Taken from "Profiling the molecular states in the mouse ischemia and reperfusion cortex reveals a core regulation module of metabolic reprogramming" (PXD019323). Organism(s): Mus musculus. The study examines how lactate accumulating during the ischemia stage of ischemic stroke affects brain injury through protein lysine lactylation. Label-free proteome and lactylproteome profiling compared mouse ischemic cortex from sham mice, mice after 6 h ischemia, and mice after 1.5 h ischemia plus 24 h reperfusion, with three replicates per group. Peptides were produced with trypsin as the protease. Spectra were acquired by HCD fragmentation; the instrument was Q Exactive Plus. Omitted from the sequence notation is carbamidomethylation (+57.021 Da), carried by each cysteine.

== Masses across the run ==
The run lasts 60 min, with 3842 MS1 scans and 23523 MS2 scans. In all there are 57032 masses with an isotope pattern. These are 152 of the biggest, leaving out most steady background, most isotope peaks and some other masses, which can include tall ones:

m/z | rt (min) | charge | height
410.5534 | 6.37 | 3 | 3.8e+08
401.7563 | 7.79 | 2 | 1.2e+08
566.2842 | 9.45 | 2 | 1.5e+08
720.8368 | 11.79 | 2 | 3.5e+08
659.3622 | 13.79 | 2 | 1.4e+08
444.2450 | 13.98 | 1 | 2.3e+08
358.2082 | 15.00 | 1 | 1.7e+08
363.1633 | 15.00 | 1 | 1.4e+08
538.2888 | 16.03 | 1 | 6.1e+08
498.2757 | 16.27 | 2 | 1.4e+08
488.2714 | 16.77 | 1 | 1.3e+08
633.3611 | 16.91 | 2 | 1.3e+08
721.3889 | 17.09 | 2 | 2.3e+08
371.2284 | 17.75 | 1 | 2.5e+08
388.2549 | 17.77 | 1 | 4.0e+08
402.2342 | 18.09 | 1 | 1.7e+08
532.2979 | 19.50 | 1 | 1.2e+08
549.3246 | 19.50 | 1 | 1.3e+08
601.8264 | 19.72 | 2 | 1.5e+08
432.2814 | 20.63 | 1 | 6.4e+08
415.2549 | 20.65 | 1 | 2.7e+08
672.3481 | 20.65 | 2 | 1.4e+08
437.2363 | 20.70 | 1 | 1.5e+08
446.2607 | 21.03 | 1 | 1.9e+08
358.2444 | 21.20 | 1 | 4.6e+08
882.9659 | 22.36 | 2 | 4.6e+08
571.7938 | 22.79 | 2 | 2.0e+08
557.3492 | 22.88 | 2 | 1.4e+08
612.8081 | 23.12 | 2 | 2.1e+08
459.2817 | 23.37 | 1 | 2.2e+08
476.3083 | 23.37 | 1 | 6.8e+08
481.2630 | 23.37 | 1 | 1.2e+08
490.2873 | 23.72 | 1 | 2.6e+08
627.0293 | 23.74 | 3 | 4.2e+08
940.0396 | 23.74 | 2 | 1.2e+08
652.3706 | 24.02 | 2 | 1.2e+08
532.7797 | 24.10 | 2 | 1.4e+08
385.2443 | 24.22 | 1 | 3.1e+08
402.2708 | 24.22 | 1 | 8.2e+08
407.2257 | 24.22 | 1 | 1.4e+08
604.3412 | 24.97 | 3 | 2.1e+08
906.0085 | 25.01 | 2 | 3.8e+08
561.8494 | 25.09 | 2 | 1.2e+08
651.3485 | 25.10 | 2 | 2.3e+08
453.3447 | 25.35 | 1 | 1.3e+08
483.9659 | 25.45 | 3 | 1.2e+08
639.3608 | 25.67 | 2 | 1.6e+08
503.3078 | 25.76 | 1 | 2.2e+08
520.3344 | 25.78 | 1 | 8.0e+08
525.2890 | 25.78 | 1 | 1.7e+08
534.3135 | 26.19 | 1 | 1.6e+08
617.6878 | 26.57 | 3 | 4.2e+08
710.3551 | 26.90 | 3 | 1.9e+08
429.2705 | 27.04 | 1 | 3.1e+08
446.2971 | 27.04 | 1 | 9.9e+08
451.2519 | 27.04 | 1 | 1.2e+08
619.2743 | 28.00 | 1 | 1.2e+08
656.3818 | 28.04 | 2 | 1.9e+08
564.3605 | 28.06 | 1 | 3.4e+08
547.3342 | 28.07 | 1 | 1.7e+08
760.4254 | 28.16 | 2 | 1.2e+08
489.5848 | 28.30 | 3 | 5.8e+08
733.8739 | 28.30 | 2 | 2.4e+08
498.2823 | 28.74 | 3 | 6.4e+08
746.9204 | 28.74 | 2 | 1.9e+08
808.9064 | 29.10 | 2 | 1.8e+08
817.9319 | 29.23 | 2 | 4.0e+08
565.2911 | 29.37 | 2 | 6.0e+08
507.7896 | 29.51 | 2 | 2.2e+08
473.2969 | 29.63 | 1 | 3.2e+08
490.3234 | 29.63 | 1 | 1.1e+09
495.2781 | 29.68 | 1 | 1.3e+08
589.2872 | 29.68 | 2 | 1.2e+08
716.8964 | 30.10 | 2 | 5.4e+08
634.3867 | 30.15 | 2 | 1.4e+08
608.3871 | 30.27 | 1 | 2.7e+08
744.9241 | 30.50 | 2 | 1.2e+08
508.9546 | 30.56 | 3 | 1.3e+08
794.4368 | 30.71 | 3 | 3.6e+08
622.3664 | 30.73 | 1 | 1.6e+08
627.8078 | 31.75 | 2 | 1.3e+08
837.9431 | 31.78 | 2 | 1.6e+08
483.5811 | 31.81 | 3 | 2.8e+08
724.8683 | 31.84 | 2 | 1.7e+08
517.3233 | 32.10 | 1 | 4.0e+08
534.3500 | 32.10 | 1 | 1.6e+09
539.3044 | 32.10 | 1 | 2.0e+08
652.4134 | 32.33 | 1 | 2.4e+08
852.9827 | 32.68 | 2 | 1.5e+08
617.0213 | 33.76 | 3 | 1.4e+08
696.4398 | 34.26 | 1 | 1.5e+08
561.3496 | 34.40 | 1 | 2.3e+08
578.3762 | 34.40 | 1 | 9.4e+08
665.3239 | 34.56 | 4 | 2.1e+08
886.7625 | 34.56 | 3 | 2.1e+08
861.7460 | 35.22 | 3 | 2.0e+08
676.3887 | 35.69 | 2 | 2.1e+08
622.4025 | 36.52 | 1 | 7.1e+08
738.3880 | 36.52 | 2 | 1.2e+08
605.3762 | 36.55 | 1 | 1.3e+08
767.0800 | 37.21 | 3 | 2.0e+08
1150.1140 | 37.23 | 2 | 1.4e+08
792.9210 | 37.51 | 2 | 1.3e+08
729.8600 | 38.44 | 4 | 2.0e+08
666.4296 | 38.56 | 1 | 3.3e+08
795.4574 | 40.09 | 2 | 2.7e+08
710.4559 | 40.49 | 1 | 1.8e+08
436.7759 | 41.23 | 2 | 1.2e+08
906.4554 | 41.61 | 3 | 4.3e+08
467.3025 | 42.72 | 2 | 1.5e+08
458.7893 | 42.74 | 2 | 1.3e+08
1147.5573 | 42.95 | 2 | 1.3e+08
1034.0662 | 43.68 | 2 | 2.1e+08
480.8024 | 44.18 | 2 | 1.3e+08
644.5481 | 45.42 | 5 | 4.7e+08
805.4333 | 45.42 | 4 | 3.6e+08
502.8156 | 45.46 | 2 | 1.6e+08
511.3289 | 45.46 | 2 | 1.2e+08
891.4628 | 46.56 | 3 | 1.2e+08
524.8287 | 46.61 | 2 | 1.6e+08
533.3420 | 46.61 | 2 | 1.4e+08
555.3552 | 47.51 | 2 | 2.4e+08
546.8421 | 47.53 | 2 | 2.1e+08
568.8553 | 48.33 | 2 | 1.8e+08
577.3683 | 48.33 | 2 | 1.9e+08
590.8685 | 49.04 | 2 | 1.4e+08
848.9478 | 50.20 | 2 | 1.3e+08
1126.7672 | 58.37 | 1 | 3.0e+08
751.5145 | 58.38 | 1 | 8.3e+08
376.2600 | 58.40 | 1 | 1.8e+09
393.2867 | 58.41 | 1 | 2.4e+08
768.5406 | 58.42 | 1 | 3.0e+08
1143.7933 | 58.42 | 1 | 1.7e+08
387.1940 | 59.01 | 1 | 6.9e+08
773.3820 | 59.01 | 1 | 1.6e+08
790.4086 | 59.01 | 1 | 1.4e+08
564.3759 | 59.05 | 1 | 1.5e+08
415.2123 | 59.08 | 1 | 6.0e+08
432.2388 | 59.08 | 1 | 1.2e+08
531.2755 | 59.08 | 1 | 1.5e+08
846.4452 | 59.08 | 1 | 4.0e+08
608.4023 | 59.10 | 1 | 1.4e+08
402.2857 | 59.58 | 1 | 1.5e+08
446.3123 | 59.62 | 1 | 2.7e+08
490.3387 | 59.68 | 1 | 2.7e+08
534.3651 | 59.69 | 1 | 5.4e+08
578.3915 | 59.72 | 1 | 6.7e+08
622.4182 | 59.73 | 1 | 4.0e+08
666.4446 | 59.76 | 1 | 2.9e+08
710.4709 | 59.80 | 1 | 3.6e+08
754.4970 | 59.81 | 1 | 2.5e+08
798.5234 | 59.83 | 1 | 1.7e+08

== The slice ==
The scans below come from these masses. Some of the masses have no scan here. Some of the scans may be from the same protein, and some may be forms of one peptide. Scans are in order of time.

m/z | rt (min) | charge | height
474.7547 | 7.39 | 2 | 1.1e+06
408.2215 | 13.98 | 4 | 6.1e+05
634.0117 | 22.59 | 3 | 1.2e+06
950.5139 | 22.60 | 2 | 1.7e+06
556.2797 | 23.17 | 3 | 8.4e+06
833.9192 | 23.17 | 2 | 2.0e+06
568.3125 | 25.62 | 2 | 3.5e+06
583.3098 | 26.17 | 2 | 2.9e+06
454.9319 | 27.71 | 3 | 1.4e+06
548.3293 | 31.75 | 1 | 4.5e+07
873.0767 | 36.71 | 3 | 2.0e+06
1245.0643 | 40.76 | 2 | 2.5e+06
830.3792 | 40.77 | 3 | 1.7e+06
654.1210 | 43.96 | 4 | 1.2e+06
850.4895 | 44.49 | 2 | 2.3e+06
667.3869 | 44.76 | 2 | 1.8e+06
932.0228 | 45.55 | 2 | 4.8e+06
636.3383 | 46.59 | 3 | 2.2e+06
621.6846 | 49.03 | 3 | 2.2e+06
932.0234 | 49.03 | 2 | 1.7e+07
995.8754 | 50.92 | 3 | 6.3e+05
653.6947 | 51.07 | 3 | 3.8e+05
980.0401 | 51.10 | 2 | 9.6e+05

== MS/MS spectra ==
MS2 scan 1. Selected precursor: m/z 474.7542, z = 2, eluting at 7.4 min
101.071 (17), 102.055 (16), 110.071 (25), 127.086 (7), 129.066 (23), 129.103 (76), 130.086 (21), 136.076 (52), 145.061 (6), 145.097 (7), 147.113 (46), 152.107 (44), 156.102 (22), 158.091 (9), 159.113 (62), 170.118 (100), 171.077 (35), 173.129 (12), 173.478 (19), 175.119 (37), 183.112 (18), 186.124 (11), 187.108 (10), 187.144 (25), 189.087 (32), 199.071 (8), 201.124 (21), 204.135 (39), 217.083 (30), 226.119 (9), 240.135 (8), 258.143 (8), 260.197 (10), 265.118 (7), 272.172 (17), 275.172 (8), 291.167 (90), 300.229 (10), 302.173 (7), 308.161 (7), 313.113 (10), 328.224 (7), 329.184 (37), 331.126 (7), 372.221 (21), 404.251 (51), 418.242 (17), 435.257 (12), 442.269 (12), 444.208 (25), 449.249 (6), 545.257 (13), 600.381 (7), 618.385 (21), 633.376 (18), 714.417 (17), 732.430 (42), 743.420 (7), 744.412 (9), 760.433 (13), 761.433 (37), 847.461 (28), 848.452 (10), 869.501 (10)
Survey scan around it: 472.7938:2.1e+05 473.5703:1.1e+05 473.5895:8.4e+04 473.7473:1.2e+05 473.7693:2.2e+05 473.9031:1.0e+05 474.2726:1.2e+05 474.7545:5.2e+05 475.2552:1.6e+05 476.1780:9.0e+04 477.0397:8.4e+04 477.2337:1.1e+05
Matches:
  TDNK(+86.04)ISGK, fairly high
Protein: AMP deaminase 2 (Ampd2, Q9DBT5)
Marked peaks: 147.113 (y1); 204.135 (y2); 291.167 (y3); 404.251 (y4); 618.385 (y5); 732.430 (y6); 847.461 (y7); 217.083 (b2); 331.126 (b3); 545.257 (b4); 129.103 (y1-H2O); 130.086 (y1-NH3); 186.124 (y2-H2O); 187.108 (y2-NH3); 714.417 (y6-H2O); 199.071 (b2-H2O); 313.113 (b3-H2O); 189.087 (a2); 240.135 (ISG-H2O internal); 258.143 (ISG internal); 442.269 (NK(+86.04)I internal); 444.208 (DNK(+86.04) internal)

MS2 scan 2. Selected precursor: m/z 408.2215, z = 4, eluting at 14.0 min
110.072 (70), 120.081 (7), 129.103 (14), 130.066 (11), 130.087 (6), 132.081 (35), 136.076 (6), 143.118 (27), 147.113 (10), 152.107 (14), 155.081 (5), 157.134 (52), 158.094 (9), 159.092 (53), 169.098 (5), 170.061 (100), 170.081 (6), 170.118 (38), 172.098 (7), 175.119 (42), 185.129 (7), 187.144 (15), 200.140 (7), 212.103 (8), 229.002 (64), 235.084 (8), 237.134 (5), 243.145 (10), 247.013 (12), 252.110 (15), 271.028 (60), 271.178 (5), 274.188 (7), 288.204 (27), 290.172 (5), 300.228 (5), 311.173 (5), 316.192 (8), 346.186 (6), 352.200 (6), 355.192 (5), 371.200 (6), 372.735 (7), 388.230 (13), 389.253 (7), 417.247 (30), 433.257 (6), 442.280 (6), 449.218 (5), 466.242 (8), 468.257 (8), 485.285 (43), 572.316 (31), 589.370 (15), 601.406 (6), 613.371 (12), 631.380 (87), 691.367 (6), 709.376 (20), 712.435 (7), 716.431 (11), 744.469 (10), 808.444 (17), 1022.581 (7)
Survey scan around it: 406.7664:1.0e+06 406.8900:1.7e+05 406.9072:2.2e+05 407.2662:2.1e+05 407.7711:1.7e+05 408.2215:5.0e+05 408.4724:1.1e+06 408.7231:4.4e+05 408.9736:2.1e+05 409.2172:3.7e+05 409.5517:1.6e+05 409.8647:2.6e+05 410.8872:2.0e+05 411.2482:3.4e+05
Matches:
  WAVNHK(+86.04)VHSPNVR, fairly high
Protein: AMP deaminase 2 (Ampd2, Q9DBT5)
Marked peaks: 175.119 (y1); 274.188 (y2); 388.230 (y3); 485.285 (y4); 243.145 (y4(2+)); 572.316 (y5); 709.376 (y6); 355.192 (y6(2+)); 808.444 (y7); 1022.581 (y8); 158.094 (y1-NH3); 371.200 (y3-NH3); 468.257 (y4-NH3); 691.367 (y6-H2O); 346.186 (y6-H2O(2+)); 311.173 (PNV internal); 466.242 (NHK(+86.04) internal); 110.072 (immonium H); 159.092 (immonium W)

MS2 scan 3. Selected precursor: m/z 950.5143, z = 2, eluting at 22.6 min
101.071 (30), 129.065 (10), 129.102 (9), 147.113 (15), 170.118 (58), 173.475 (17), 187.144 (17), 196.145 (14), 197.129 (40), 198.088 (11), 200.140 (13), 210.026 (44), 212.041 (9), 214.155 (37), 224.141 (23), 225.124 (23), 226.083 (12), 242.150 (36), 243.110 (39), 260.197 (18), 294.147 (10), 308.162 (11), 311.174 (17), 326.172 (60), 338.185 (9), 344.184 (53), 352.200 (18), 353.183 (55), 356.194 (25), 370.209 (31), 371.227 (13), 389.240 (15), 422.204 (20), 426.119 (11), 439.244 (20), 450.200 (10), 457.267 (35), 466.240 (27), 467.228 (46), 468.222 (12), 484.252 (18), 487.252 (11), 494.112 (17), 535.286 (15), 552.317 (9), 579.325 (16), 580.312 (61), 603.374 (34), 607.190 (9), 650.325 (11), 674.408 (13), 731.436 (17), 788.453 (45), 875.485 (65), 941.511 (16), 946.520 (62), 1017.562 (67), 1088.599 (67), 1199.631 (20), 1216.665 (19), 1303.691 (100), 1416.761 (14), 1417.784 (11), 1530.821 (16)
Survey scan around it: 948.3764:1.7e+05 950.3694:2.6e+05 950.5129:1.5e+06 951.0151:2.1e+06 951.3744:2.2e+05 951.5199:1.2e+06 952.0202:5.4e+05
Matches:
  QLQNISQAAASGGAK(+86.04)ELK, fairly high
Protein: Cytoplasmic dynein 1 heavy chain 1 (Dync1h1, Q9JHU4)
Marked peaks: 147.113 (y1); 260.197 (y2); 389.240 (y3); 603.374 (y4); 674.408 (y5); 731.436 (y6); 788.453 (y7); 875.485 (y8); 946.520 (y9); 1017.562 (y10); 1088.599 (y11); 1216.665 (y12); 1303.691 (y13); 1416.761 (y14); 1530.821 (y15); 242.150 (b2); 370.209 (b3); 484.252 (b4); 129.102 (y1-H2O); 371.227 (y3-H2O); 1199.631 (y12-NH3); 224.141 (b2-H2O); 225.124 (b2-NH3); 352.200 (b3-H2O); 353.183 (b3-NH3); 466.240 (b4-H2O); 467.228 (b4-NH3); 579.325 (b5-H2O); 580.312 (b5-NH3); 101.071 (a1); 214.155 (a2); 941.511 (p-H2O(2+)); 129.065 (GA internal); 243.110 (QN internal); 326.172 (K(+86.04)E-H2O internal); 344.184 (K(+86.04)E internal); 356.194 (LQN internal); 457.267 (K(+86.04)EL internal)

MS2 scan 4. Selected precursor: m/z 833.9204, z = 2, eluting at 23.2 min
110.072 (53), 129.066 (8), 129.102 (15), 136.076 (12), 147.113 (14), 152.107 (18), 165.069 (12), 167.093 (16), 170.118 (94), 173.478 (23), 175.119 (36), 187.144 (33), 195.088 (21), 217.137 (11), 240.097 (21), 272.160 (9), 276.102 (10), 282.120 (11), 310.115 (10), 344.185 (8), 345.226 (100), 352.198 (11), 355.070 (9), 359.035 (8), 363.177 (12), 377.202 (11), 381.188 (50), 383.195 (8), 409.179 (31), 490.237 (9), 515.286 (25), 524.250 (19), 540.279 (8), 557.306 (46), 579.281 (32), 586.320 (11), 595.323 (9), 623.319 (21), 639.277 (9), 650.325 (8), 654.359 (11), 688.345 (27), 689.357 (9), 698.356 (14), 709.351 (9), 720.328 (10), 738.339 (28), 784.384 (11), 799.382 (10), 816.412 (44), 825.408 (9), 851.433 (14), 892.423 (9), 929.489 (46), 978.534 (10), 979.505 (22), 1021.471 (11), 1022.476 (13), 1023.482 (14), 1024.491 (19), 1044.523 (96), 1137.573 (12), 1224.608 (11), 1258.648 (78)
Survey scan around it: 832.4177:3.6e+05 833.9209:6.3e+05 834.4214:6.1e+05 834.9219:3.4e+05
Matches:
  VDGHK(+86.04)DIQMPDGIR, fairly high
Protein: Cytoplasmic dynein 1 heavy chain 1 (Dync1h1, Q9JHU4)
Marked peaks: 175.119 (y1); 345.226 (y3); 557.306 (y5); 688.345 (y6); 816.412 (y7); 929.489 (y8); 1044.523 (y9); 1258.648 (y10); 698.356 (y11(2+)); 784.384 (y13(2+)); 409.179 (b4); 623.319 (b5); 738.339 (b6); 851.433 (b7); 540.279 (y5-NH3); 799.382 (y7-NH3); 689.357 (y11-H2O(2+)); 720.328 (b6-H2O); 381.188 (a4); 595.323 (a5); 825.408 (p-NH3(2+)); 167.093 (GH-CO internal); 195.088 (GH internal); 310.115 (DGH internal); 352.198 (HK(+86.04) internal); 383.195 (PDGI internal); 524.250 (DGHK(+86.04) internal); 110.072 (immonium H)

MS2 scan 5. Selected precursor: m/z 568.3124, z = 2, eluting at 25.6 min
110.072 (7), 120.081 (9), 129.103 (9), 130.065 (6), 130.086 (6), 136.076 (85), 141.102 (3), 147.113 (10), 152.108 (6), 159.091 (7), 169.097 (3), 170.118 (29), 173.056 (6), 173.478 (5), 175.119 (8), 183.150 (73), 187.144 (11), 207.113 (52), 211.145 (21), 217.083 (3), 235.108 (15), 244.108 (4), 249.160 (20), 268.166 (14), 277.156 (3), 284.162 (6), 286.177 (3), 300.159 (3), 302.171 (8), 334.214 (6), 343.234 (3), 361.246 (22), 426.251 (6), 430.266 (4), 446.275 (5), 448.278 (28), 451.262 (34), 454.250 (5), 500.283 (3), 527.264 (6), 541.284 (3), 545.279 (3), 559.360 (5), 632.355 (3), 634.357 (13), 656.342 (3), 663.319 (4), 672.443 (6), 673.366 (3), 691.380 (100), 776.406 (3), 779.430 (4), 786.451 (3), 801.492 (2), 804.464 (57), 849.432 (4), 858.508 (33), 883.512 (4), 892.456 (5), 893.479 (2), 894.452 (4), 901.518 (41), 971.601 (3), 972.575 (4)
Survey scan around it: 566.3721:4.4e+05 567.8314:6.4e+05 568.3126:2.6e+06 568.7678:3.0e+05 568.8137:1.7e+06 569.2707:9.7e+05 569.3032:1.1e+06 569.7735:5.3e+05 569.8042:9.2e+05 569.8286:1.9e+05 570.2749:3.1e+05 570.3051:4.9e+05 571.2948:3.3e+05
Matches:
  YAPLGWSK(+86.04)K, fairly high
Protein: Cytoplasmic dynein 1 heavy chain 1 (Dync1h1, Q9JHU4)
Marked peaks: 147.113 (y1); 361.246 (y2); 448.278 (y3); 634.357 (y4); 691.380 (y5); 804.464 (y6); 901.518 (y7); 451.262 (y7(2+)); 235.108 (b2); 129.103 (y1-H2O); 130.086 (y1-NH3); 343.234 (y2-H2O); 430.266 (y3-H2O); 673.366 (y5-H2O); 786.451 (y6-H2O); 883.512 (y7-H2O); 207.113 (a2); 141.102 (AP-CO internal); 169.097 (AP internal); 183.150 (PL-CO internal); 211.145 (PL internal); 244.108 (GW internal); 268.166 (PLG internal); 284.162 (SK(+86.04)-H2O internal); 302.171 (SK(+86.04) internal); 454.250 (PLGW internal); 136.076 (immonium Y); 159.091 (immonium W)

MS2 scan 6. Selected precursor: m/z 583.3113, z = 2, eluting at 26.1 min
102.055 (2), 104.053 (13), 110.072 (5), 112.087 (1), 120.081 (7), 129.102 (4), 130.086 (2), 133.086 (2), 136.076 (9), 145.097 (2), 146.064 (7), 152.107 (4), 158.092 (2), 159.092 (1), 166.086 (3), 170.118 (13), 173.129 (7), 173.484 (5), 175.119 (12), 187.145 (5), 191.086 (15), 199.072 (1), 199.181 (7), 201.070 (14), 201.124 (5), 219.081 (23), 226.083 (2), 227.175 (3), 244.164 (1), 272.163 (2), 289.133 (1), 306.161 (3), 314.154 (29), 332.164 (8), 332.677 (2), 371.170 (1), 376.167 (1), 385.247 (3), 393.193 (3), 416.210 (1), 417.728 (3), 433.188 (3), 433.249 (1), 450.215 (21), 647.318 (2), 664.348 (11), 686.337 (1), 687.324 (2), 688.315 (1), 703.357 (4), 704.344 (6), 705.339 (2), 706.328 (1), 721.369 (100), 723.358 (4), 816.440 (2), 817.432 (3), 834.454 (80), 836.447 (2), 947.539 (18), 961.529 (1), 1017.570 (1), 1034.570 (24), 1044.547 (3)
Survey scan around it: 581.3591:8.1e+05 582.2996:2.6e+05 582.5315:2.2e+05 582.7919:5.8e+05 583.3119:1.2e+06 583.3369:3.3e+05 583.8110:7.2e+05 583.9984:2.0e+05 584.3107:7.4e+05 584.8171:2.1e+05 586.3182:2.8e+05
Matches:
  MSILGK(+86.04)GSMR, fairly high
Protein: KH domain-containing, RNA-binding, signal transduction-associated protein 3 (Khdrbs3, Q9R226) (or a close relative)
Marked peaks: 175.119 (y1); 306.161 (y2); 393.193 (y3); 450.215 (y4); 664.348 (y5); 332.677 (y5(2+)); 721.369 (y6); 834.454 (y7); 417.728 (y7(2+)); 947.539 (y8); 1034.570 (y9); 219.081 (b2); 332.164 (b3); 158.092 (y1-NH3); 289.133 (y2-NH3); 376.167 (y3-NH3); 433.188 (y4-NH3); 647.318 (y5-NH3); 703.357 (y6-H2O); 704.344 (y6-NH3); 816.440 (y7-H2O); 817.432 (y7-NH3); 201.070 (b2-H2O); 314.154 (b3-H2O); 191.086 (a2); 173.129 (SI-CO internal); 199.181 (IL-CO internal); 201.124 (SI internal); 227.175 (IL internal); 244.164 (GK(+86.04)-CO internal); 272.163 (GK(+86.04) internal); 385.247 (LGK(+86.04) internal); 104.053 (immonium M); 112.087 (immonium R-NH3)

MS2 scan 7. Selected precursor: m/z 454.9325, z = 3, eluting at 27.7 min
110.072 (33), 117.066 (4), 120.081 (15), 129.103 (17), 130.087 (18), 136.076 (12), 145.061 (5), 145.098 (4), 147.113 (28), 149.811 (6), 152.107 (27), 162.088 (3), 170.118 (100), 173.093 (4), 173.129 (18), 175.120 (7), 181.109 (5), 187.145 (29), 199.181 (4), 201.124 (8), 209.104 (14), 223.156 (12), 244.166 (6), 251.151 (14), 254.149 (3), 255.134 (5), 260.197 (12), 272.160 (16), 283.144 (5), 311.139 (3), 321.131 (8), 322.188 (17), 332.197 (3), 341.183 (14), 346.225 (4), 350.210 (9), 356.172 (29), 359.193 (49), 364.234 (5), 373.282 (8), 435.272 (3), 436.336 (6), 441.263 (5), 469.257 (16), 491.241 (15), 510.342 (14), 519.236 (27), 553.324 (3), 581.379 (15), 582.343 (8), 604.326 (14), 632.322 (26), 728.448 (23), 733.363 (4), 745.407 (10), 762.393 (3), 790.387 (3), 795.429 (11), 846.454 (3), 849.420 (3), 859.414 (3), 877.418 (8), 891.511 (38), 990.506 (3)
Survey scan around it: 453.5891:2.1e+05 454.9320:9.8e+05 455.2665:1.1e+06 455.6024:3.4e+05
Matches:
  ISGK(+86.04)YFAHIIK, fairly high
Protein: AMP deaminase 2 (Ampd2, Q9DBT5)
Marked peaks: 147.113 (y1); 260.197 (y2); 373.282 (y3); 187.145 (y3(2+)); 510.342 (y4); 581.379 (y5); 728.448 (y6); 891.511 (y7); 553.324 (y8(2+)); 201.124 (b2); 990.506 (b8); 129.103 (y1-H2O); 130.087 (y1-NH3); 173.129 (a2); 322.188 (AHI internal); 341.183 (SGK(+86.04)-H2O internal); 356.172 (FAH internal); 359.193 (SGK(+86.04) internal); 364.234 (HII internal); 435.272 (AHII internal); 469.257 (FAHI internal); 519.236 (YFAH internal); 110.072 (immonium H); 120.081 (immonium F); 136.076 (immonium Y)

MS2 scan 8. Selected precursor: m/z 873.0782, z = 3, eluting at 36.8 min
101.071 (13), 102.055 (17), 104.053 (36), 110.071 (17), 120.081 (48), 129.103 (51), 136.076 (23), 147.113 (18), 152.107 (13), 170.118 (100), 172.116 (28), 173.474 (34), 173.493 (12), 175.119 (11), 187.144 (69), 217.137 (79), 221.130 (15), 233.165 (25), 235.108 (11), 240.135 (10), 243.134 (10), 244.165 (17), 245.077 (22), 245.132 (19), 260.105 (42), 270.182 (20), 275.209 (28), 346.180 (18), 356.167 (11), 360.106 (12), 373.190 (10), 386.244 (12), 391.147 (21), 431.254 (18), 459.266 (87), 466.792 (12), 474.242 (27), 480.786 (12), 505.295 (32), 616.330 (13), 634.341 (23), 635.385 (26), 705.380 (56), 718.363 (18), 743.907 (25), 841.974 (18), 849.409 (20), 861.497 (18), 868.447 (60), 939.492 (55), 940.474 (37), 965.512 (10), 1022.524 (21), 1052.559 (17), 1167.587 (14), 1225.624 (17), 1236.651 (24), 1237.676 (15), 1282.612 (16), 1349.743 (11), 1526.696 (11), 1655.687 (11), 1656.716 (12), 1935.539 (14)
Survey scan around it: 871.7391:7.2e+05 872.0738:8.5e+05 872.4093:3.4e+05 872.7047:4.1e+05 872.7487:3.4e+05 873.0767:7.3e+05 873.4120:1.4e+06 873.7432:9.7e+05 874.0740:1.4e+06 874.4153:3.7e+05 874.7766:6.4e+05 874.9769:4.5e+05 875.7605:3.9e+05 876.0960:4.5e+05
Matches:
  MLK(+86.04)MQMLEDEDDLAYAETEKK, fairly high
Protein: Cytoplasmic dynein 1 heavy chain 1 (Dync1h1, Q9JHU4)
Marked peaks: 147.113 (y1); 275.209 (y2); 505.295 (y4); 634.341 (y5); 705.380 (y6); 868.447 (y7); 939.492 (y8); 1052.559 (y9); 1167.587 (y10); 1282.612 (y11); 1526.696 (y13); 245.132 (b2); 459.266 (b3); 718.363 (b5); 849.409 (b6); 129.103 (y1-H2O); 386.244 (y3-H2O); 616.330 (y5-H2O); 221.130 (b3-H2O(2+)); 217.137 (a2); 235.108 (AY internal); 243.134 (LE internal); 245.077 (ED internal); 260.105 (MQ internal); 346.180 (K(+86.04)M internal); 360.106 (DED internal); 373.190 (QML internal); 391.147 (MQM internal); 474.242 (K(+86.04)MQ internal); 101.071 (immonium Q); 102.055 (immonium E); 104.053 (immonium M); 136.076 (immonium Y)

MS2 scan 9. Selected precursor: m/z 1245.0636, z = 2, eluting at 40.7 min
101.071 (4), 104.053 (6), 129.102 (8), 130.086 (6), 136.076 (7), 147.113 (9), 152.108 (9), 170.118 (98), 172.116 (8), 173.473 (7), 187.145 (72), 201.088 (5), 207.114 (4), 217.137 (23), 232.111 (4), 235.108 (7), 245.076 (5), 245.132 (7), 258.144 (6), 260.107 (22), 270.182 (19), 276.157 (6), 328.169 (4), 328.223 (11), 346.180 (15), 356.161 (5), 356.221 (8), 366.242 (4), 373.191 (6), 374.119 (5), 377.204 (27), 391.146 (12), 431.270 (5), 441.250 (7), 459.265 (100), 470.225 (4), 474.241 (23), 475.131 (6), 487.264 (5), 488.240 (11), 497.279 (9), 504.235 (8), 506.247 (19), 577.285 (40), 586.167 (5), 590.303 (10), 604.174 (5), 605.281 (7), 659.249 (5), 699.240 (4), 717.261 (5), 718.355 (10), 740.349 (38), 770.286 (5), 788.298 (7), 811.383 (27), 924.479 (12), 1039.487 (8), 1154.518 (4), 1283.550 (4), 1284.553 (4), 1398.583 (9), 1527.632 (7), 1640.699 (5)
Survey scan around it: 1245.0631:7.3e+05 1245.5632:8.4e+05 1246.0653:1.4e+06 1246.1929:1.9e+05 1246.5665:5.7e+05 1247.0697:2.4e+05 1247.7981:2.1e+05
Compared with scan 8, this peptide measures about 128.10 Da lighter. Recurring here: that scan's b2, b3, b5 and y1. Shifted by that mass: scan 8's y4 to 377.204 (y3 here), y5 to 506.247 (y4 here), y6 to 577.285 (y5 here), y7 to 740.349 (y6 here), y8 to 811.383 (y7 here).
Matches:
  MLK(+86.04)MQMLEDEDDLAYAETEK, fairly high
Protein: Cytoplasmic dynein 1 heavy chain 1 (Dync1h1, Q9JHU4)
Marked peaks: 147.113 (y1); 276.157 (y2); 377.204 (y3); 506.247 (y4); 577.285 (y5); 740.349 (y6); 811.383 (y7); 924.479 (y8); 1039.487 (y9); 1154.518 (y10); 1283.550 (y11); 1398.583 (y12); 1527.632 (y13); 1640.699 (y14); 245.132 (b2); 459.265 (b3); 590.303 (b4); 718.355 (b5); 129.102 (y1-H2O); 130.086 (y1-NH3); 258.144 (y2-H2O); 488.240 (y4-H2O); 441.250 (b3-H2O); 217.137 (a2); 431.270 (a3); 201.088 (AE internal); 207.114 (AY-CO internal); 232.111 (MQ-CO internal); 235.108 (AY internal); 245.076 (ED internal); 260.107 (MQ internal); 328.223 (LK(+86.04) internal); 346.180 (K(+86.04)M internal); 373.191 (QML internal); 374.119 (EDE internal); 391.146 (MQM internal); 474.241 (K(+86.04)MQ internal); 475.131 (DEDD internal); 504.235 (MQML internal); 605.281 (K(+86.04)MQM internal); 101.071 (immonium Q); 104.053 (immonium M); 136.076 (immonium Y); 1284.553 (y11 iso1)

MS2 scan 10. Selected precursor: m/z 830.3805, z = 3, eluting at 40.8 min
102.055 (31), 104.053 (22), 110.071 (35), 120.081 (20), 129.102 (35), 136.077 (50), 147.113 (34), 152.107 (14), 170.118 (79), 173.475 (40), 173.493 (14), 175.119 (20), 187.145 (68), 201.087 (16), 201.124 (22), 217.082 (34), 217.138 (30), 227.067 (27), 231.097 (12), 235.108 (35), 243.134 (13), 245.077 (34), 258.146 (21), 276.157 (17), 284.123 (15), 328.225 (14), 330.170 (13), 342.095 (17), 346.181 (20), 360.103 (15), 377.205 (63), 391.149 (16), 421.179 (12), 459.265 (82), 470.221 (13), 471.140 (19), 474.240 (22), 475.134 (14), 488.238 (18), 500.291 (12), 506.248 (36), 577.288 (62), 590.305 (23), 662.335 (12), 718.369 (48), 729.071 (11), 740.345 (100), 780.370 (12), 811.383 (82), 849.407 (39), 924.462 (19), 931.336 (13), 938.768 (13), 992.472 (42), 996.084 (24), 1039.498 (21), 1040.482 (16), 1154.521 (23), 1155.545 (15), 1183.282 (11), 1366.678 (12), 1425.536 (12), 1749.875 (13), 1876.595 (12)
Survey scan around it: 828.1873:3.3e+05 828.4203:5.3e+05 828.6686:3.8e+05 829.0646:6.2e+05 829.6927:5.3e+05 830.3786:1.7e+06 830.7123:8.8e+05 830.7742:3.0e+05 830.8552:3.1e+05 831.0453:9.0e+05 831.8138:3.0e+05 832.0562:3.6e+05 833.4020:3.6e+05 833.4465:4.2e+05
The same neutral mass as scan 9, in a different charge state and at about the same time. Shared peaks include scan 9's y3, y4, y5, y6, y7, y8, y9 and y10.
Matches:
  MLK(+86.04)MQMLEDEDDLAYAETEK, fairly high
Protein: Cytoplasmic dynein 1 heavy chain 1 (Dync1h1, Q9JHU4)
Marked peaks: 147.113 (y1); 276.157 (y2); 377.205 (y3); 506.248 (y4); 577.288 (y5); 740.345 (y6); 811.383 (y7); 924.462 (y8); 1039.498 (y9); 1154.521 (y10); 459.265 (b3); 590.305 (b4); 718.369 (b5); 849.407 (b6); 129.102 (y1-H2O); 258.146 (y2-H2O); 488.238 (y4-H2O); 217.138 (a2); 201.087 (AE internal); 217.082 (ED-CO internal); 227.067 (ED-H2O internal); 231.097 (ET internal); 235.108 (AY internal); 243.134 (LE internal); 245.077 (ED internal); 328.225 (LK(+86.04) internal); 342.095 (DED-H2O internal); 346.181 (K(+86.04)M internal); 360.103 (DED internal); 391.149 (MQM internal); 474.240 (K(+86.04)MQ internal); 475.134 (DEDD internal); 102.055 (immonium E); 104.053 (immonium M); 136.077 (immonium Y)

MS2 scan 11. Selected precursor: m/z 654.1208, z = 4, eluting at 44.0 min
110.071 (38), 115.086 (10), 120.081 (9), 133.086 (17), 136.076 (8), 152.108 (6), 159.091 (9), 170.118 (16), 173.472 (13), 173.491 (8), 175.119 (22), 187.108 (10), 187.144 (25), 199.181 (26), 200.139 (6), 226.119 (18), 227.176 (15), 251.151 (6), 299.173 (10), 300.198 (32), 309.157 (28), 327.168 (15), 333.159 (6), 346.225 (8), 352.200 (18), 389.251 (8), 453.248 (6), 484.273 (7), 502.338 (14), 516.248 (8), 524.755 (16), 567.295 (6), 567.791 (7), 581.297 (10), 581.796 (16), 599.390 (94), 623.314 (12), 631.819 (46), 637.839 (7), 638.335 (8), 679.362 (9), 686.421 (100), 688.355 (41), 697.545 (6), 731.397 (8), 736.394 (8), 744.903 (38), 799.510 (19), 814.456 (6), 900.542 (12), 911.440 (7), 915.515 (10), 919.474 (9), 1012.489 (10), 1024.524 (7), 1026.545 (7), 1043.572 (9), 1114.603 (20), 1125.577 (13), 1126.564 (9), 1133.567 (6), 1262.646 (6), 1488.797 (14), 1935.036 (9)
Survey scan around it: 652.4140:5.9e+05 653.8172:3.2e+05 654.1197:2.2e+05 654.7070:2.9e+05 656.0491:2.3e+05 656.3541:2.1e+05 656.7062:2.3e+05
Matches:
  TLHTTASNWLHLIPQTLSPLK(+86.04)R, fairly high
Protein: Cytoplasmic dynein 1 heavy chain 1 (Dync1h1, Q9JHU4)
Marked peaks: 175.119 (y1); 389.251 (y2); 502.338 (y3); 599.390 (y4); 300.198 (y4(2+)); 686.421 (y5); 799.510 (y6); 900.542 (y7); 352.200 (b3); 453.248 (b4); 1012.489 (b9); 1125.577 (b10); 1262.646 (b11); 631.819 (b11(2+)); 688.355 (b12(2+)); 1488.797 (b13); 744.903 (b13(2+)); 623.314 (b11-NH3(2+)); 679.362 (b12-H2O(2+)); 736.394 (b13-NH3(2+)); 187.144 (a2); 199.181 (LI-CO internal); 226.119 (PQ internal); 227.176 (LI internal); 251.151 (LH internal); 309.157 (PQT-H2O internal); 327.168 (PQT internal); 110.071 (immonium H); 159.091 (immonium W)

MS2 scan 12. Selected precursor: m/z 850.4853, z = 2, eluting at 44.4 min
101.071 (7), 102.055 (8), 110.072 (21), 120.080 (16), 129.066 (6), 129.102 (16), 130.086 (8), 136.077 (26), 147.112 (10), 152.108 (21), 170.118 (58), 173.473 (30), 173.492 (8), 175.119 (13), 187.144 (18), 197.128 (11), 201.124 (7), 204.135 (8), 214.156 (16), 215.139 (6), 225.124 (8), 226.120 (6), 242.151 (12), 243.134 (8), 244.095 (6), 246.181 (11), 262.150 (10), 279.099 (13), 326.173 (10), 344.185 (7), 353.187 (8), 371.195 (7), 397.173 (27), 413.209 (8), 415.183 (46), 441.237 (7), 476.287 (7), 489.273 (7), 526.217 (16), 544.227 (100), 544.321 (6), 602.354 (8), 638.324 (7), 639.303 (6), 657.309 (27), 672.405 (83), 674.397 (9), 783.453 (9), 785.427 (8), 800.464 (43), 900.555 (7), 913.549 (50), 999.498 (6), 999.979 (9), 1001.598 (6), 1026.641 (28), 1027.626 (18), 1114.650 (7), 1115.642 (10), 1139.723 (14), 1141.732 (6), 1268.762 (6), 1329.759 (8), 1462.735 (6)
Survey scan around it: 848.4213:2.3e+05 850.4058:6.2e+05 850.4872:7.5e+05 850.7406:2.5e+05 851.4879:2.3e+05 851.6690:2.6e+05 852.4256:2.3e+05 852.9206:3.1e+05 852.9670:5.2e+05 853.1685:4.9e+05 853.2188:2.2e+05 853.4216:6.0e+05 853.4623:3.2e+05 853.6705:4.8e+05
Matches:
  QLEK(+86.04)SLLQALNEVK picked at isotope +1, low
Protein: Cytoplasmic dynein 1 heavy chain 1 (Dync1h1, Q9JHU4), if the peptide is right
Marked peaks: 147.112 (y1); 246.181 (y2); 489.273 (y4); 602.354 (y5); 1027.626 (y9); 1114.650 (y10); 242.151 (b2); 371.195 (b3); 785.427 (b6); 129.102 (y1-H2O); 130.086 (y1-NH3); 225.124 (b2-NH3); 353.187 (b3-H2O); 101.071 (a1); 214.156 (a2); 102.055 (immonium E)

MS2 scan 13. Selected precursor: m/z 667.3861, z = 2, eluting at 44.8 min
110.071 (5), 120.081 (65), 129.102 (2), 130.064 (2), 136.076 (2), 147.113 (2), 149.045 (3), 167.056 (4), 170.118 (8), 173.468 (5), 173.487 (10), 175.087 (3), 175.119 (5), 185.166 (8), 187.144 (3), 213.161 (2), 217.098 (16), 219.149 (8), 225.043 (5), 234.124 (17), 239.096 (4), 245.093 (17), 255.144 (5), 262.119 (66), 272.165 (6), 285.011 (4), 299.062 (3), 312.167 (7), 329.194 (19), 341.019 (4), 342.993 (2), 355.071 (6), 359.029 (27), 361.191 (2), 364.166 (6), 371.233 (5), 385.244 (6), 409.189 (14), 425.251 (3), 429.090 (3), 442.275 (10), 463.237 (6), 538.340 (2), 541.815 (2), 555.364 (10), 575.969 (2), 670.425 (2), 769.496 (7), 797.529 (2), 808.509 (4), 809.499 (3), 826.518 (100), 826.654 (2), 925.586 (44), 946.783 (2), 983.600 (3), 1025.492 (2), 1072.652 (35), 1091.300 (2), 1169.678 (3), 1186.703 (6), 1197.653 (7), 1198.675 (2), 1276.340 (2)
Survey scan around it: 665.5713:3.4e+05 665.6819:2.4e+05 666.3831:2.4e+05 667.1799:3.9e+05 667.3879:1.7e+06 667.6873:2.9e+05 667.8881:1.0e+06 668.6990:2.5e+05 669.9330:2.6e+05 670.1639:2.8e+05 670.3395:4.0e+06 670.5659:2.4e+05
Matches:
  FNFVGK(+86.04)LLGPR, fairly high
Protein: KH domain-containing, RNA-binding, signal transduction-associated protein 3 (Khdrbs3, Q9R226) (or a close relative)
Marked peaks: 175.119 (y1); 329.194 (y3); 442.275 (y4); 555.364 (y5); 769.496 (y6); 826.518 (y7); 925.586 (y8); 1072.652 (y9); 1186.703 (y10); 262.119 (b2); 409.189 (b3); 255.144 (y2-NH3); 312.167 (y3-NH3); 425.251 (y4-NH3); 538.340 (y5-NH3); 809.499 (y7-NH3); 1169.678 (y10-NH3); 245.093 (b2-NH3); 234.124 (a2); 361.191 (NFV internal); 385.244 (GK(+86.04)L internal); 120.081 (immonium F)

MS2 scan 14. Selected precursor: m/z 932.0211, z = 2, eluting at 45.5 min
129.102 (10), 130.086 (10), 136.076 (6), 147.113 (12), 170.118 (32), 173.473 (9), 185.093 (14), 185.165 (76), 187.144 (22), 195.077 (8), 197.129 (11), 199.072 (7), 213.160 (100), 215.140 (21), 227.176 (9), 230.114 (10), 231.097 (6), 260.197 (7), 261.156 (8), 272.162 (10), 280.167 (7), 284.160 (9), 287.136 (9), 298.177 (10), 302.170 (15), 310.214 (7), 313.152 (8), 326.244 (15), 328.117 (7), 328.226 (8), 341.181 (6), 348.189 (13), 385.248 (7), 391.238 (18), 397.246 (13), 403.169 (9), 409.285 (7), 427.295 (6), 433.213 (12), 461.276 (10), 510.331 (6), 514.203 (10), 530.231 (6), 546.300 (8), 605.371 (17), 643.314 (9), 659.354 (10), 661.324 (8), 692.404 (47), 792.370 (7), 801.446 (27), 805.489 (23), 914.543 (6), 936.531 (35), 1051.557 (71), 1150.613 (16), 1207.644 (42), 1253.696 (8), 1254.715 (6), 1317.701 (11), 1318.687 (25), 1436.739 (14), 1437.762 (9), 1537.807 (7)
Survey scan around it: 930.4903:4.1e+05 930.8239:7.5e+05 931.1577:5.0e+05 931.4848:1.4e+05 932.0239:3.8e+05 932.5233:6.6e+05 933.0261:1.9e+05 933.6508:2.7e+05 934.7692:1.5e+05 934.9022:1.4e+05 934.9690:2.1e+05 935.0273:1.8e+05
Matches:
  VLLTTQGVDMISK(+86.04)MLK, fairly high
Protein: Cytoplasmic dynein 1 heavy chain 1 (Dync1h1, Q9JHU4)
Marked peaks: 147.113 (y1); 260.197 (y2); 391.238 (y3); 605.371 (y4); 692.404 (y5); 805.489 (y6); 936.531 (y7); 1051.557 (y8); 1150.613 (y9); 1207.644 (y10); 1436.739 (y12); 1537.807 (y13); 213.160 (b2); 326.244 (b3); 427.295 (b4); 129.102 (y1-H2O); 130.086 (y1-NH3); 1317.701 (y11-H2O); 1318.687 (y11-NH3); 659.354 (y11-H2O(2+)); 409.285 (b4-H2O); 510.331 (b5-H2O); 185.165 (a2); 187.144 (LT-CO internal); 197.129 (LT-H2O internal); 215.140 (LT internal); 227.176 (LL internal); 230.114 (TQ internal); 284.160 (SK(+86.04)-H2O internal); 287.136 (TQG internal); 302.170 (SK(+86.04) internal); 310.214 (LLT-H2O internal); 328.226 (LLT internal); 403.169 (GVDM internal); 433.213 (SK(+86.04)M internal); 546.300 (MISK(+86.04) internal)

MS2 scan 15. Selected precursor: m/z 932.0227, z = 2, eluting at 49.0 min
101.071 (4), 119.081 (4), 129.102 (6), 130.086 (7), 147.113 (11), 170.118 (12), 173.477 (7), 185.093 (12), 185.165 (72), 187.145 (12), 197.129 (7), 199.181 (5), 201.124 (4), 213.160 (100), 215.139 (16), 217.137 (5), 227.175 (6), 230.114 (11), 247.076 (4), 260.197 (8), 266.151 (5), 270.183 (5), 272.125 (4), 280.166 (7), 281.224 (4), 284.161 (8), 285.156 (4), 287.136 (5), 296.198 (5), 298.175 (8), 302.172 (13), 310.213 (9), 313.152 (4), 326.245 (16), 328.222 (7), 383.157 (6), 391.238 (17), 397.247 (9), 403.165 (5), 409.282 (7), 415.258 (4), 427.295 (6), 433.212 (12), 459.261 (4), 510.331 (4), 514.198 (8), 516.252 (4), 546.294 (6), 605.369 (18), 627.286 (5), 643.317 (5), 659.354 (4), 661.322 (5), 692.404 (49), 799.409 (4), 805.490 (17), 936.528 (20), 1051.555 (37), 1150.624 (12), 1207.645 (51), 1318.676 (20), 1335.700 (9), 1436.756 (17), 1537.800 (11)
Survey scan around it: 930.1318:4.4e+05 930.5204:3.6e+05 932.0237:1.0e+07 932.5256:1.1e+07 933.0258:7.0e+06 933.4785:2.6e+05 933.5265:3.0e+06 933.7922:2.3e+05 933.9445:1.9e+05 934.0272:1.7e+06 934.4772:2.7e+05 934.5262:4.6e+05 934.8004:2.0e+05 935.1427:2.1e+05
The same precursor as scan 14, but 4 min later. The peaks in common include scan 14's y5, y6, y7, y8, y9, y10, y12 and y13.
Matches:
  VLLTTQGVDMISK(+86.04)MLK, fairly high
Protein: Cytoplasmic dynein 1 heavy chain 1 (Dync1h1, Q9JHU4)
Marked peaks: 147.113 (y1); 260.197 (y2); 391.238 (y3); 605.369 (y4); 692.404 (y5); 805.490 (y6); 936.528 (y7); 1051.555 (y8); 1150.624 (y9); 1207.645 (y10); 1335.700 (y11); 1436.756 (y12); 1537.800 (y13); 213.160 (b2); 326.245 (b3); 427.295 (b4); 129.102 (y1-H2O); 130.086 (y1-NH3); 1318.676 (y11-NH3); 659.354 (y11-H2O(2+)); 409.282 (b4-H2O); 510.331 (b5-H2O); 185.165 (a2); 187.145 (LT-CO internal); 197.129 (LT-H2O internal); 199.181 (LL-CO internal); 201.124 (IS internal); 215.139 (LT internal); 227.175 (LL internal); 230.114 (TQ internal); 247.076 (DM internal); 272.125 (GVD internal); 284.161 (SK(+86.04)-H2O internal); 285.156 (QGV internal); 287.136 (TQG internal); 302.172 (SK(+86.04) internal); 310.213 (LLT-H2O internal); 328.222 (LLT internal); 397.247 (ISK(+86.04)-H2O internal); 403.165 (GVDM internal); 415.258 (ISK(+86.04) internal); 433.212 (SK(+86.04)M internal); 459.261 (K(+86.04)ML internal); 546.294 (MISK(+86.04) internal); 101.071 (immonium Q)

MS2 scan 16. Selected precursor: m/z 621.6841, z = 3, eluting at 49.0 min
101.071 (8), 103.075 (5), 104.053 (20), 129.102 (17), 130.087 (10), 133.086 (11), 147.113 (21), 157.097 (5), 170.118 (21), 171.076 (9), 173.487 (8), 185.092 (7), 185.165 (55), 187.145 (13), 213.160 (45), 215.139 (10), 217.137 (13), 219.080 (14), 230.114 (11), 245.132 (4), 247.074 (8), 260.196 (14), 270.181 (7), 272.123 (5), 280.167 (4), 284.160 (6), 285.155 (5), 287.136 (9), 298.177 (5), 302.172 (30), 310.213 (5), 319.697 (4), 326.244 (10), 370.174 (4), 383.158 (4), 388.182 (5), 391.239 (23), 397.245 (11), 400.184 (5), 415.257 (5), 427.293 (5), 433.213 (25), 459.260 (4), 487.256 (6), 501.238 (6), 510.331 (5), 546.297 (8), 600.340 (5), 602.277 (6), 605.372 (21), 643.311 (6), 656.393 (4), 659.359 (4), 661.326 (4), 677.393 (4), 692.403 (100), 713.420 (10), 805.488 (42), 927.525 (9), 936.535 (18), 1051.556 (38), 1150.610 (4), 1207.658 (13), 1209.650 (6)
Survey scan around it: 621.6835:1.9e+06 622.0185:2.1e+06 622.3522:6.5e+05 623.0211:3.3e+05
Same neutral mass as scan 15, in a different charge state and at about the same time. Shared peaks include scan 15's y3, y4, y5, y6, y7, y8, y9 and y10.
Matches:
  VLLTTQGVDMISK(+86.04)MLK, fairly high
Protein: Cytoplasmic dynein 1 heavy chain 1 (Dync1h1, Q9JHU4)
Marked peaks: 147.113 (y1); 260.196 (y2); 391.239 (y3); 605.372 (y4); 692.403 (y5); 805.488 (y6); 936.535 (y7); 1051.556 (y8); 1150.610 (y9); 1207.658 (y10); 213.160 (b2); 326.244 (b3); 427.293 (b4); 656.393 (b6); 713.420 (b7); 927.525 (b9); 129.102 (y1-H2O); 130.087 (y1-NH3); 659.359 (y11-H2O(2+)); 510.331 (b5-H2O); 185.165 (a2); 157.097 (GV internal); 187.145 (LT-CO internal); 215.139 (LT internal); 217.137 (MI-CO internal); 219.080 (DM-CO internal); 230.114 (TQ internal); 245.132 (MI internal); 247.074 (DM internal); 272.123 (GVD internal); 284.160 (SK(+86.04)-H2O internal); 285.155 (QGV internal); 287.136 (TQG internal); 302.172 (SK(+86.04) internal); 388.182 (TTQG internal); 397.245 (ISK(+86.04)-H2O internal); 400.184 (QGVD internal); 415.257 (ISK(+86.04) internal); 433.213 (SK(+86.04)M internal); 546.297 (MISK(+86.04) internal); 101.071 (immonium Q); 104.053 (immonium M)

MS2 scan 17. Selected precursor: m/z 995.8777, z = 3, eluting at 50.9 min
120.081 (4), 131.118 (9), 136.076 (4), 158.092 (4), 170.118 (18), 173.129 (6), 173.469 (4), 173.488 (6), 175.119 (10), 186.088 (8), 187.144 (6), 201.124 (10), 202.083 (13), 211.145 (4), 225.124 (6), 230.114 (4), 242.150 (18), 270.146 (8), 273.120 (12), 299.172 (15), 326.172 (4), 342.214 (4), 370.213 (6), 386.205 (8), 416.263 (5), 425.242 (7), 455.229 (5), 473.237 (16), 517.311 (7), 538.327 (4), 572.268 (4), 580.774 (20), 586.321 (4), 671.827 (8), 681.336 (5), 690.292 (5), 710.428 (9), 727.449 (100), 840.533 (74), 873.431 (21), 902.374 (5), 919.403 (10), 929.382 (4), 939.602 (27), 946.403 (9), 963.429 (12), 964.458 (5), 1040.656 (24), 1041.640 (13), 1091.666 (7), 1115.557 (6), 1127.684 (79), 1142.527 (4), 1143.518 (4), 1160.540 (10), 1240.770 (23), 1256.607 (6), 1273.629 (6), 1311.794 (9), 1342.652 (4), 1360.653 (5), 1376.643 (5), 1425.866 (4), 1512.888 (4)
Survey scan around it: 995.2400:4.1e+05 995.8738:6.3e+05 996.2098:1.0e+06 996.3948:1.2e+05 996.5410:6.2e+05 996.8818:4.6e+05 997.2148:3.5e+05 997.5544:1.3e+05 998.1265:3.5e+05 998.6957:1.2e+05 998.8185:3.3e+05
Matches:
  LQGATCSNNK(+86.04)LSLSNAISTVLPLTQLR, fairly high
Protein: Cytoplasmic dynein 1 heavy chain 1 (Dync1h1, Q9JHU4)
Marked peaks: 175.119 (y1); 416.263 (y3); 517.311 (y4); 727.449 (y6); 840.533 (y7); 939.602 (y8); 1040.656 (y9); 1127.684 (y10); 1240.770 (y11); 1311.794 (y12); 1512.888 (y14); 242.150 (b2); 299.172 (b3); 370.213 (b4); 946.403 (b9); 1160.540 (b10); 580.774 (b10(2+)); 1273.629 (b11); 1360.653 (b12); 873.431 (b16(2+)); 158.092 (y1-NH3); 710.428 (y6-NH3); 225.124 (b2-NH3); 929.382 (b9-NH3); 1142.527 (b10-H2O); 1143.518 (b10-NH3); 1256.607 (b11-NH3); 1342.652 (b12-H2O); 671.827 (b12-H2O(2+)); 342.214 (a4); 173.129 (LS-CO internal); 186.088 (QG internal); 201.124 (LS internal); 202.083 (SN internal); 211.145 (LP internal); 230.114 (TQ internal); 273.120 (SNA internal); 386.205 (LSNA internal)

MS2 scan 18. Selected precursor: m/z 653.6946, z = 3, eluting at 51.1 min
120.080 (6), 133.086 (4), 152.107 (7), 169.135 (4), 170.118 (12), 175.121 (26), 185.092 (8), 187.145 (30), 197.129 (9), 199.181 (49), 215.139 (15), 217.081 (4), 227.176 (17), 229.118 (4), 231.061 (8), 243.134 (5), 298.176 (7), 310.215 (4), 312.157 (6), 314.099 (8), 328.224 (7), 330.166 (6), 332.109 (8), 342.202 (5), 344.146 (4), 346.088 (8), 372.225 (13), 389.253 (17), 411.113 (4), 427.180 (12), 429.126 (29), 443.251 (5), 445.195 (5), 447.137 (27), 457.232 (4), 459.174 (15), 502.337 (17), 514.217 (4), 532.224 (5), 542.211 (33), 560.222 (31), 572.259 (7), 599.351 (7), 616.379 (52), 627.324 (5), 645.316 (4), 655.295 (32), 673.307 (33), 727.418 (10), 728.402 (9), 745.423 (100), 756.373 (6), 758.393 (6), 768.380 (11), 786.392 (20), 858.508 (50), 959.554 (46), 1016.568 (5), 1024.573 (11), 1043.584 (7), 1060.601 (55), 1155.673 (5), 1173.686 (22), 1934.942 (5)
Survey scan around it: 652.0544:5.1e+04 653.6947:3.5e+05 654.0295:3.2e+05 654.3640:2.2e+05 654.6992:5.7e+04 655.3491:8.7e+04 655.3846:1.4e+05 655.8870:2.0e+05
Matches:
  ILDDDTIITTLENLK(+86.04)R, fairly high
Protein: Cytoplasmic dynein 1 heavy chain 1 (Dync1h1, Q9JHU4)
Marked peaks: 175.121 (y1); 389.253 (y2); 502.337 (y3); 616.379 (y4); 745.423 (y5); 858.508 (y6); 959.554 (y7); 1060.601 (y8); 1173.686 (y9); 227.176 (b2); 342.202 (b3); 457.232 (b4); 572.259 (b5); 673.307 (b6); 786.392 (b7); 372.225 (y2-NH3); 599.351 (y4-NH3); 727.418 (y5-H2O); 728.402 (y5-NH3); 1043.584 (y8-NH3); 1155.673 (y9-H2O); 655.295 (b6-H2O); 768.380 (b7-H2O); 199.181 (a2); 645.316 (a6); 758.393 (a7); 187.145 (TI-CO internal); 197.129 (TI-H2O internal); 215.139 (TI internal); 217.081 (DT internal); 229.118 (LD internal); 231.061 (DD internal); 243.134 (LE internal); 312.157 (DTI-H2O internal); 314.099 (DDT-H2O internal); 328.224 (LK(+86.04) internal); 330.166 (DTI internal); 332.109 (DDT internal); 344.146 (LDD internal); 346.088 (DDD internal); 443.251 (DTII internal); 445.195 (DDTI internal); 447.137 (DDDT internal); 459.174 (LDDD internal)

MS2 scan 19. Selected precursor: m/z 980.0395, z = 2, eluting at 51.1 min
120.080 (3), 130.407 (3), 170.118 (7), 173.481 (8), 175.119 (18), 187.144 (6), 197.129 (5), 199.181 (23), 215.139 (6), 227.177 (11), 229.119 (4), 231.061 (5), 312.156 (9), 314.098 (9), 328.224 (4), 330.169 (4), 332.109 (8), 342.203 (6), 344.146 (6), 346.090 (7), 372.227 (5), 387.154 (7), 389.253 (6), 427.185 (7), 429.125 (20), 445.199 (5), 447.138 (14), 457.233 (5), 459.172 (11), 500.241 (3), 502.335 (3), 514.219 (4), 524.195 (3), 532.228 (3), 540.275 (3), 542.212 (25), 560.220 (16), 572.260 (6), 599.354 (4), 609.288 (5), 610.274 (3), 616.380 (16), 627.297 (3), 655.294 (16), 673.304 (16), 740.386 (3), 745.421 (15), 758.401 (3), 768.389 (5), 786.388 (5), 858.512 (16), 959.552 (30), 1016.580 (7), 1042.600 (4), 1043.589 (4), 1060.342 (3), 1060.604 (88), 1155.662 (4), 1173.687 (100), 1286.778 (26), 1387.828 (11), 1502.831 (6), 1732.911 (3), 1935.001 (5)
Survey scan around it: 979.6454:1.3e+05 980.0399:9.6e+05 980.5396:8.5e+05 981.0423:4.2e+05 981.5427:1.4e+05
Same neutral mass as scan 18, in a different charge state and at about the same time. The peaks in common include that scan's y2, y3, y4, y5, y6, y7, y8 and y9.
Matches:
  ILDDDTIITTLENLK(+86.04)R, fairly high
Protein: Cytoplasmic dynein 1 heavy chain 1 (Dync1h1, Q9JHU4)
Marked peaks: 175.119 (y1); 389.253 (y2); 502.335 (y3); 616.380 (y4); 745.421 (y5); 858.512 (y6); 959.552 (y7); 1060.604 (y8); 1173.687 (y9); 1286.778 (y10); 1387.828 (y11); 1502.831 (y12); 1732.911 (y14); 227.177 (b2); 342.203 (b3); 457.233 (b4); 572.260 (b5); 673.304 (b6); 786.388 (b7); 372.227 (y2-NH3); 599.354 (y4-NH3); 1042.600 (y8-H2O); 1043.589 (y8-NH3); 1155.662 (y9-H2O); 655.294 (b6-H2O); 768.389 (b7-H2O); 199.181 (a2); 187.144 (TI-CO internal); 197.129 (TI-H2O internal); 215.139 (TI internal); 229.119 (LD internal); 231.061 (DD internal); 312.156 (DTI-H2O internal); 314.098 (DDT-H2O internal); 328.224 (LK(+86.04) internal); 330.169 (DTI internal); 332.109 (DDT internal); 344.146 (LDD internal); 346.090 (DDD internal); 447.138 (DDDT internal); 459.172 (LDDD internal)

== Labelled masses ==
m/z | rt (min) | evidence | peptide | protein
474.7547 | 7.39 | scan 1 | TDNK(+86.04)ISGK | Ampd2
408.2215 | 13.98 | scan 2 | WAVNHK(+86.04)VHSPNVR | Ampd2
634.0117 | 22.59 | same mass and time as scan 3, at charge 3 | QLQNISQAAASGGAK(+86.04)ELK | Dync1h1
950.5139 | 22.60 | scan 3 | QLQNISQAAASGGAK(+86.04)ELK | Dync1h1
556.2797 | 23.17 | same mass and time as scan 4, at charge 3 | VDGHK(+86.04)DIQMPDGIR | Dync1h1
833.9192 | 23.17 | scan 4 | VDGHK(+86.04)DIQMPDGIR | Dync1h1
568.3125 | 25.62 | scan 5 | YAPLGWSK(+86.04)K | Dync1h1
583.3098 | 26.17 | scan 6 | MSILGK(+86.04)GSMR | Khdrbs3 (or a close relative)
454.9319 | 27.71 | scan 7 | ISGK(+86.04)YFAHIIK | Ampd2
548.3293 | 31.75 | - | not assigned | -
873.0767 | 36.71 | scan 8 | MLK(+86.04)MQMLEDEDDLAYAETEKK | Dync1h1
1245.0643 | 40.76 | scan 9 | MLK(+86.04)MQMLEDEDDLAYAETEK | Dync1h1
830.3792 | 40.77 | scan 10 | MLK(+86.04)MQMLEDEDDLAYAETEK | Dync1h1
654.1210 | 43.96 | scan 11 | TLHTTASNWLHLIPQTLSPLK(+86.04)R | Dync1h1
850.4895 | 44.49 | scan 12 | QLEK(+86.04)SLLQALNEVK picked at isotope +1 (only a guess) | Dync1h1, if the peptide is right
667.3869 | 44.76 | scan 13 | FNFVGK(+86.04)LLGPR | Khdrbs3 (or a close relative)
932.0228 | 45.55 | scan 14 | VLLTTQGVDMISK(+86.04)MLK | Dync1h1
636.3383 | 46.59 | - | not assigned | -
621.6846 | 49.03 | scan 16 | VLLTTQGVDMISK(+86.04)MLK | Dync1h1
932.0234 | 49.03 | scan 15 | VLLTTQGVDMISK(+86.04)MLK | Dync1h1
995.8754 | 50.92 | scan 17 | LQGATCSNNK(+86.04)LSLSNAISTVLPLTQLR | Dync1h1
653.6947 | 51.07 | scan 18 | ILDDDTIITTLENLK(+86.04)R | Dync1h1
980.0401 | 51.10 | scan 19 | ILDDDTIITTLENLK(+86.04)R | Dync1h1

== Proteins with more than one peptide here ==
- Scans 1, 2 and 7: 3 peptides of AMP deaminase 2 (Ampd2, Q9DBT5). These scans cover residues 455-469 and 503-515 of its 824 residues.
- Scans 3, 4, 5, 8, 9, 10, 11, 14, 15, 16, 17, 18 and 19: 9 peptides of Cytoplasmic dynein 1 heavy chain 1 (Dync1h1, Q9JHU4). These scans cover residues 3758-3773, 4194-4202, 4286-4299, 4328-4361, 4377-4398, 4486-4503 and 4563-4589 of its 4644 residues. Scan 12 may belong here too.
- Scans 6 and 13: 2 peptides of KH domain-containing, RNA-binding, signal transduction-associated protein 3 (Khdrbs3, Q9R226). These scans cover residues 70-80 and 95-104 of its 346 residues. Each could also come from a close relative.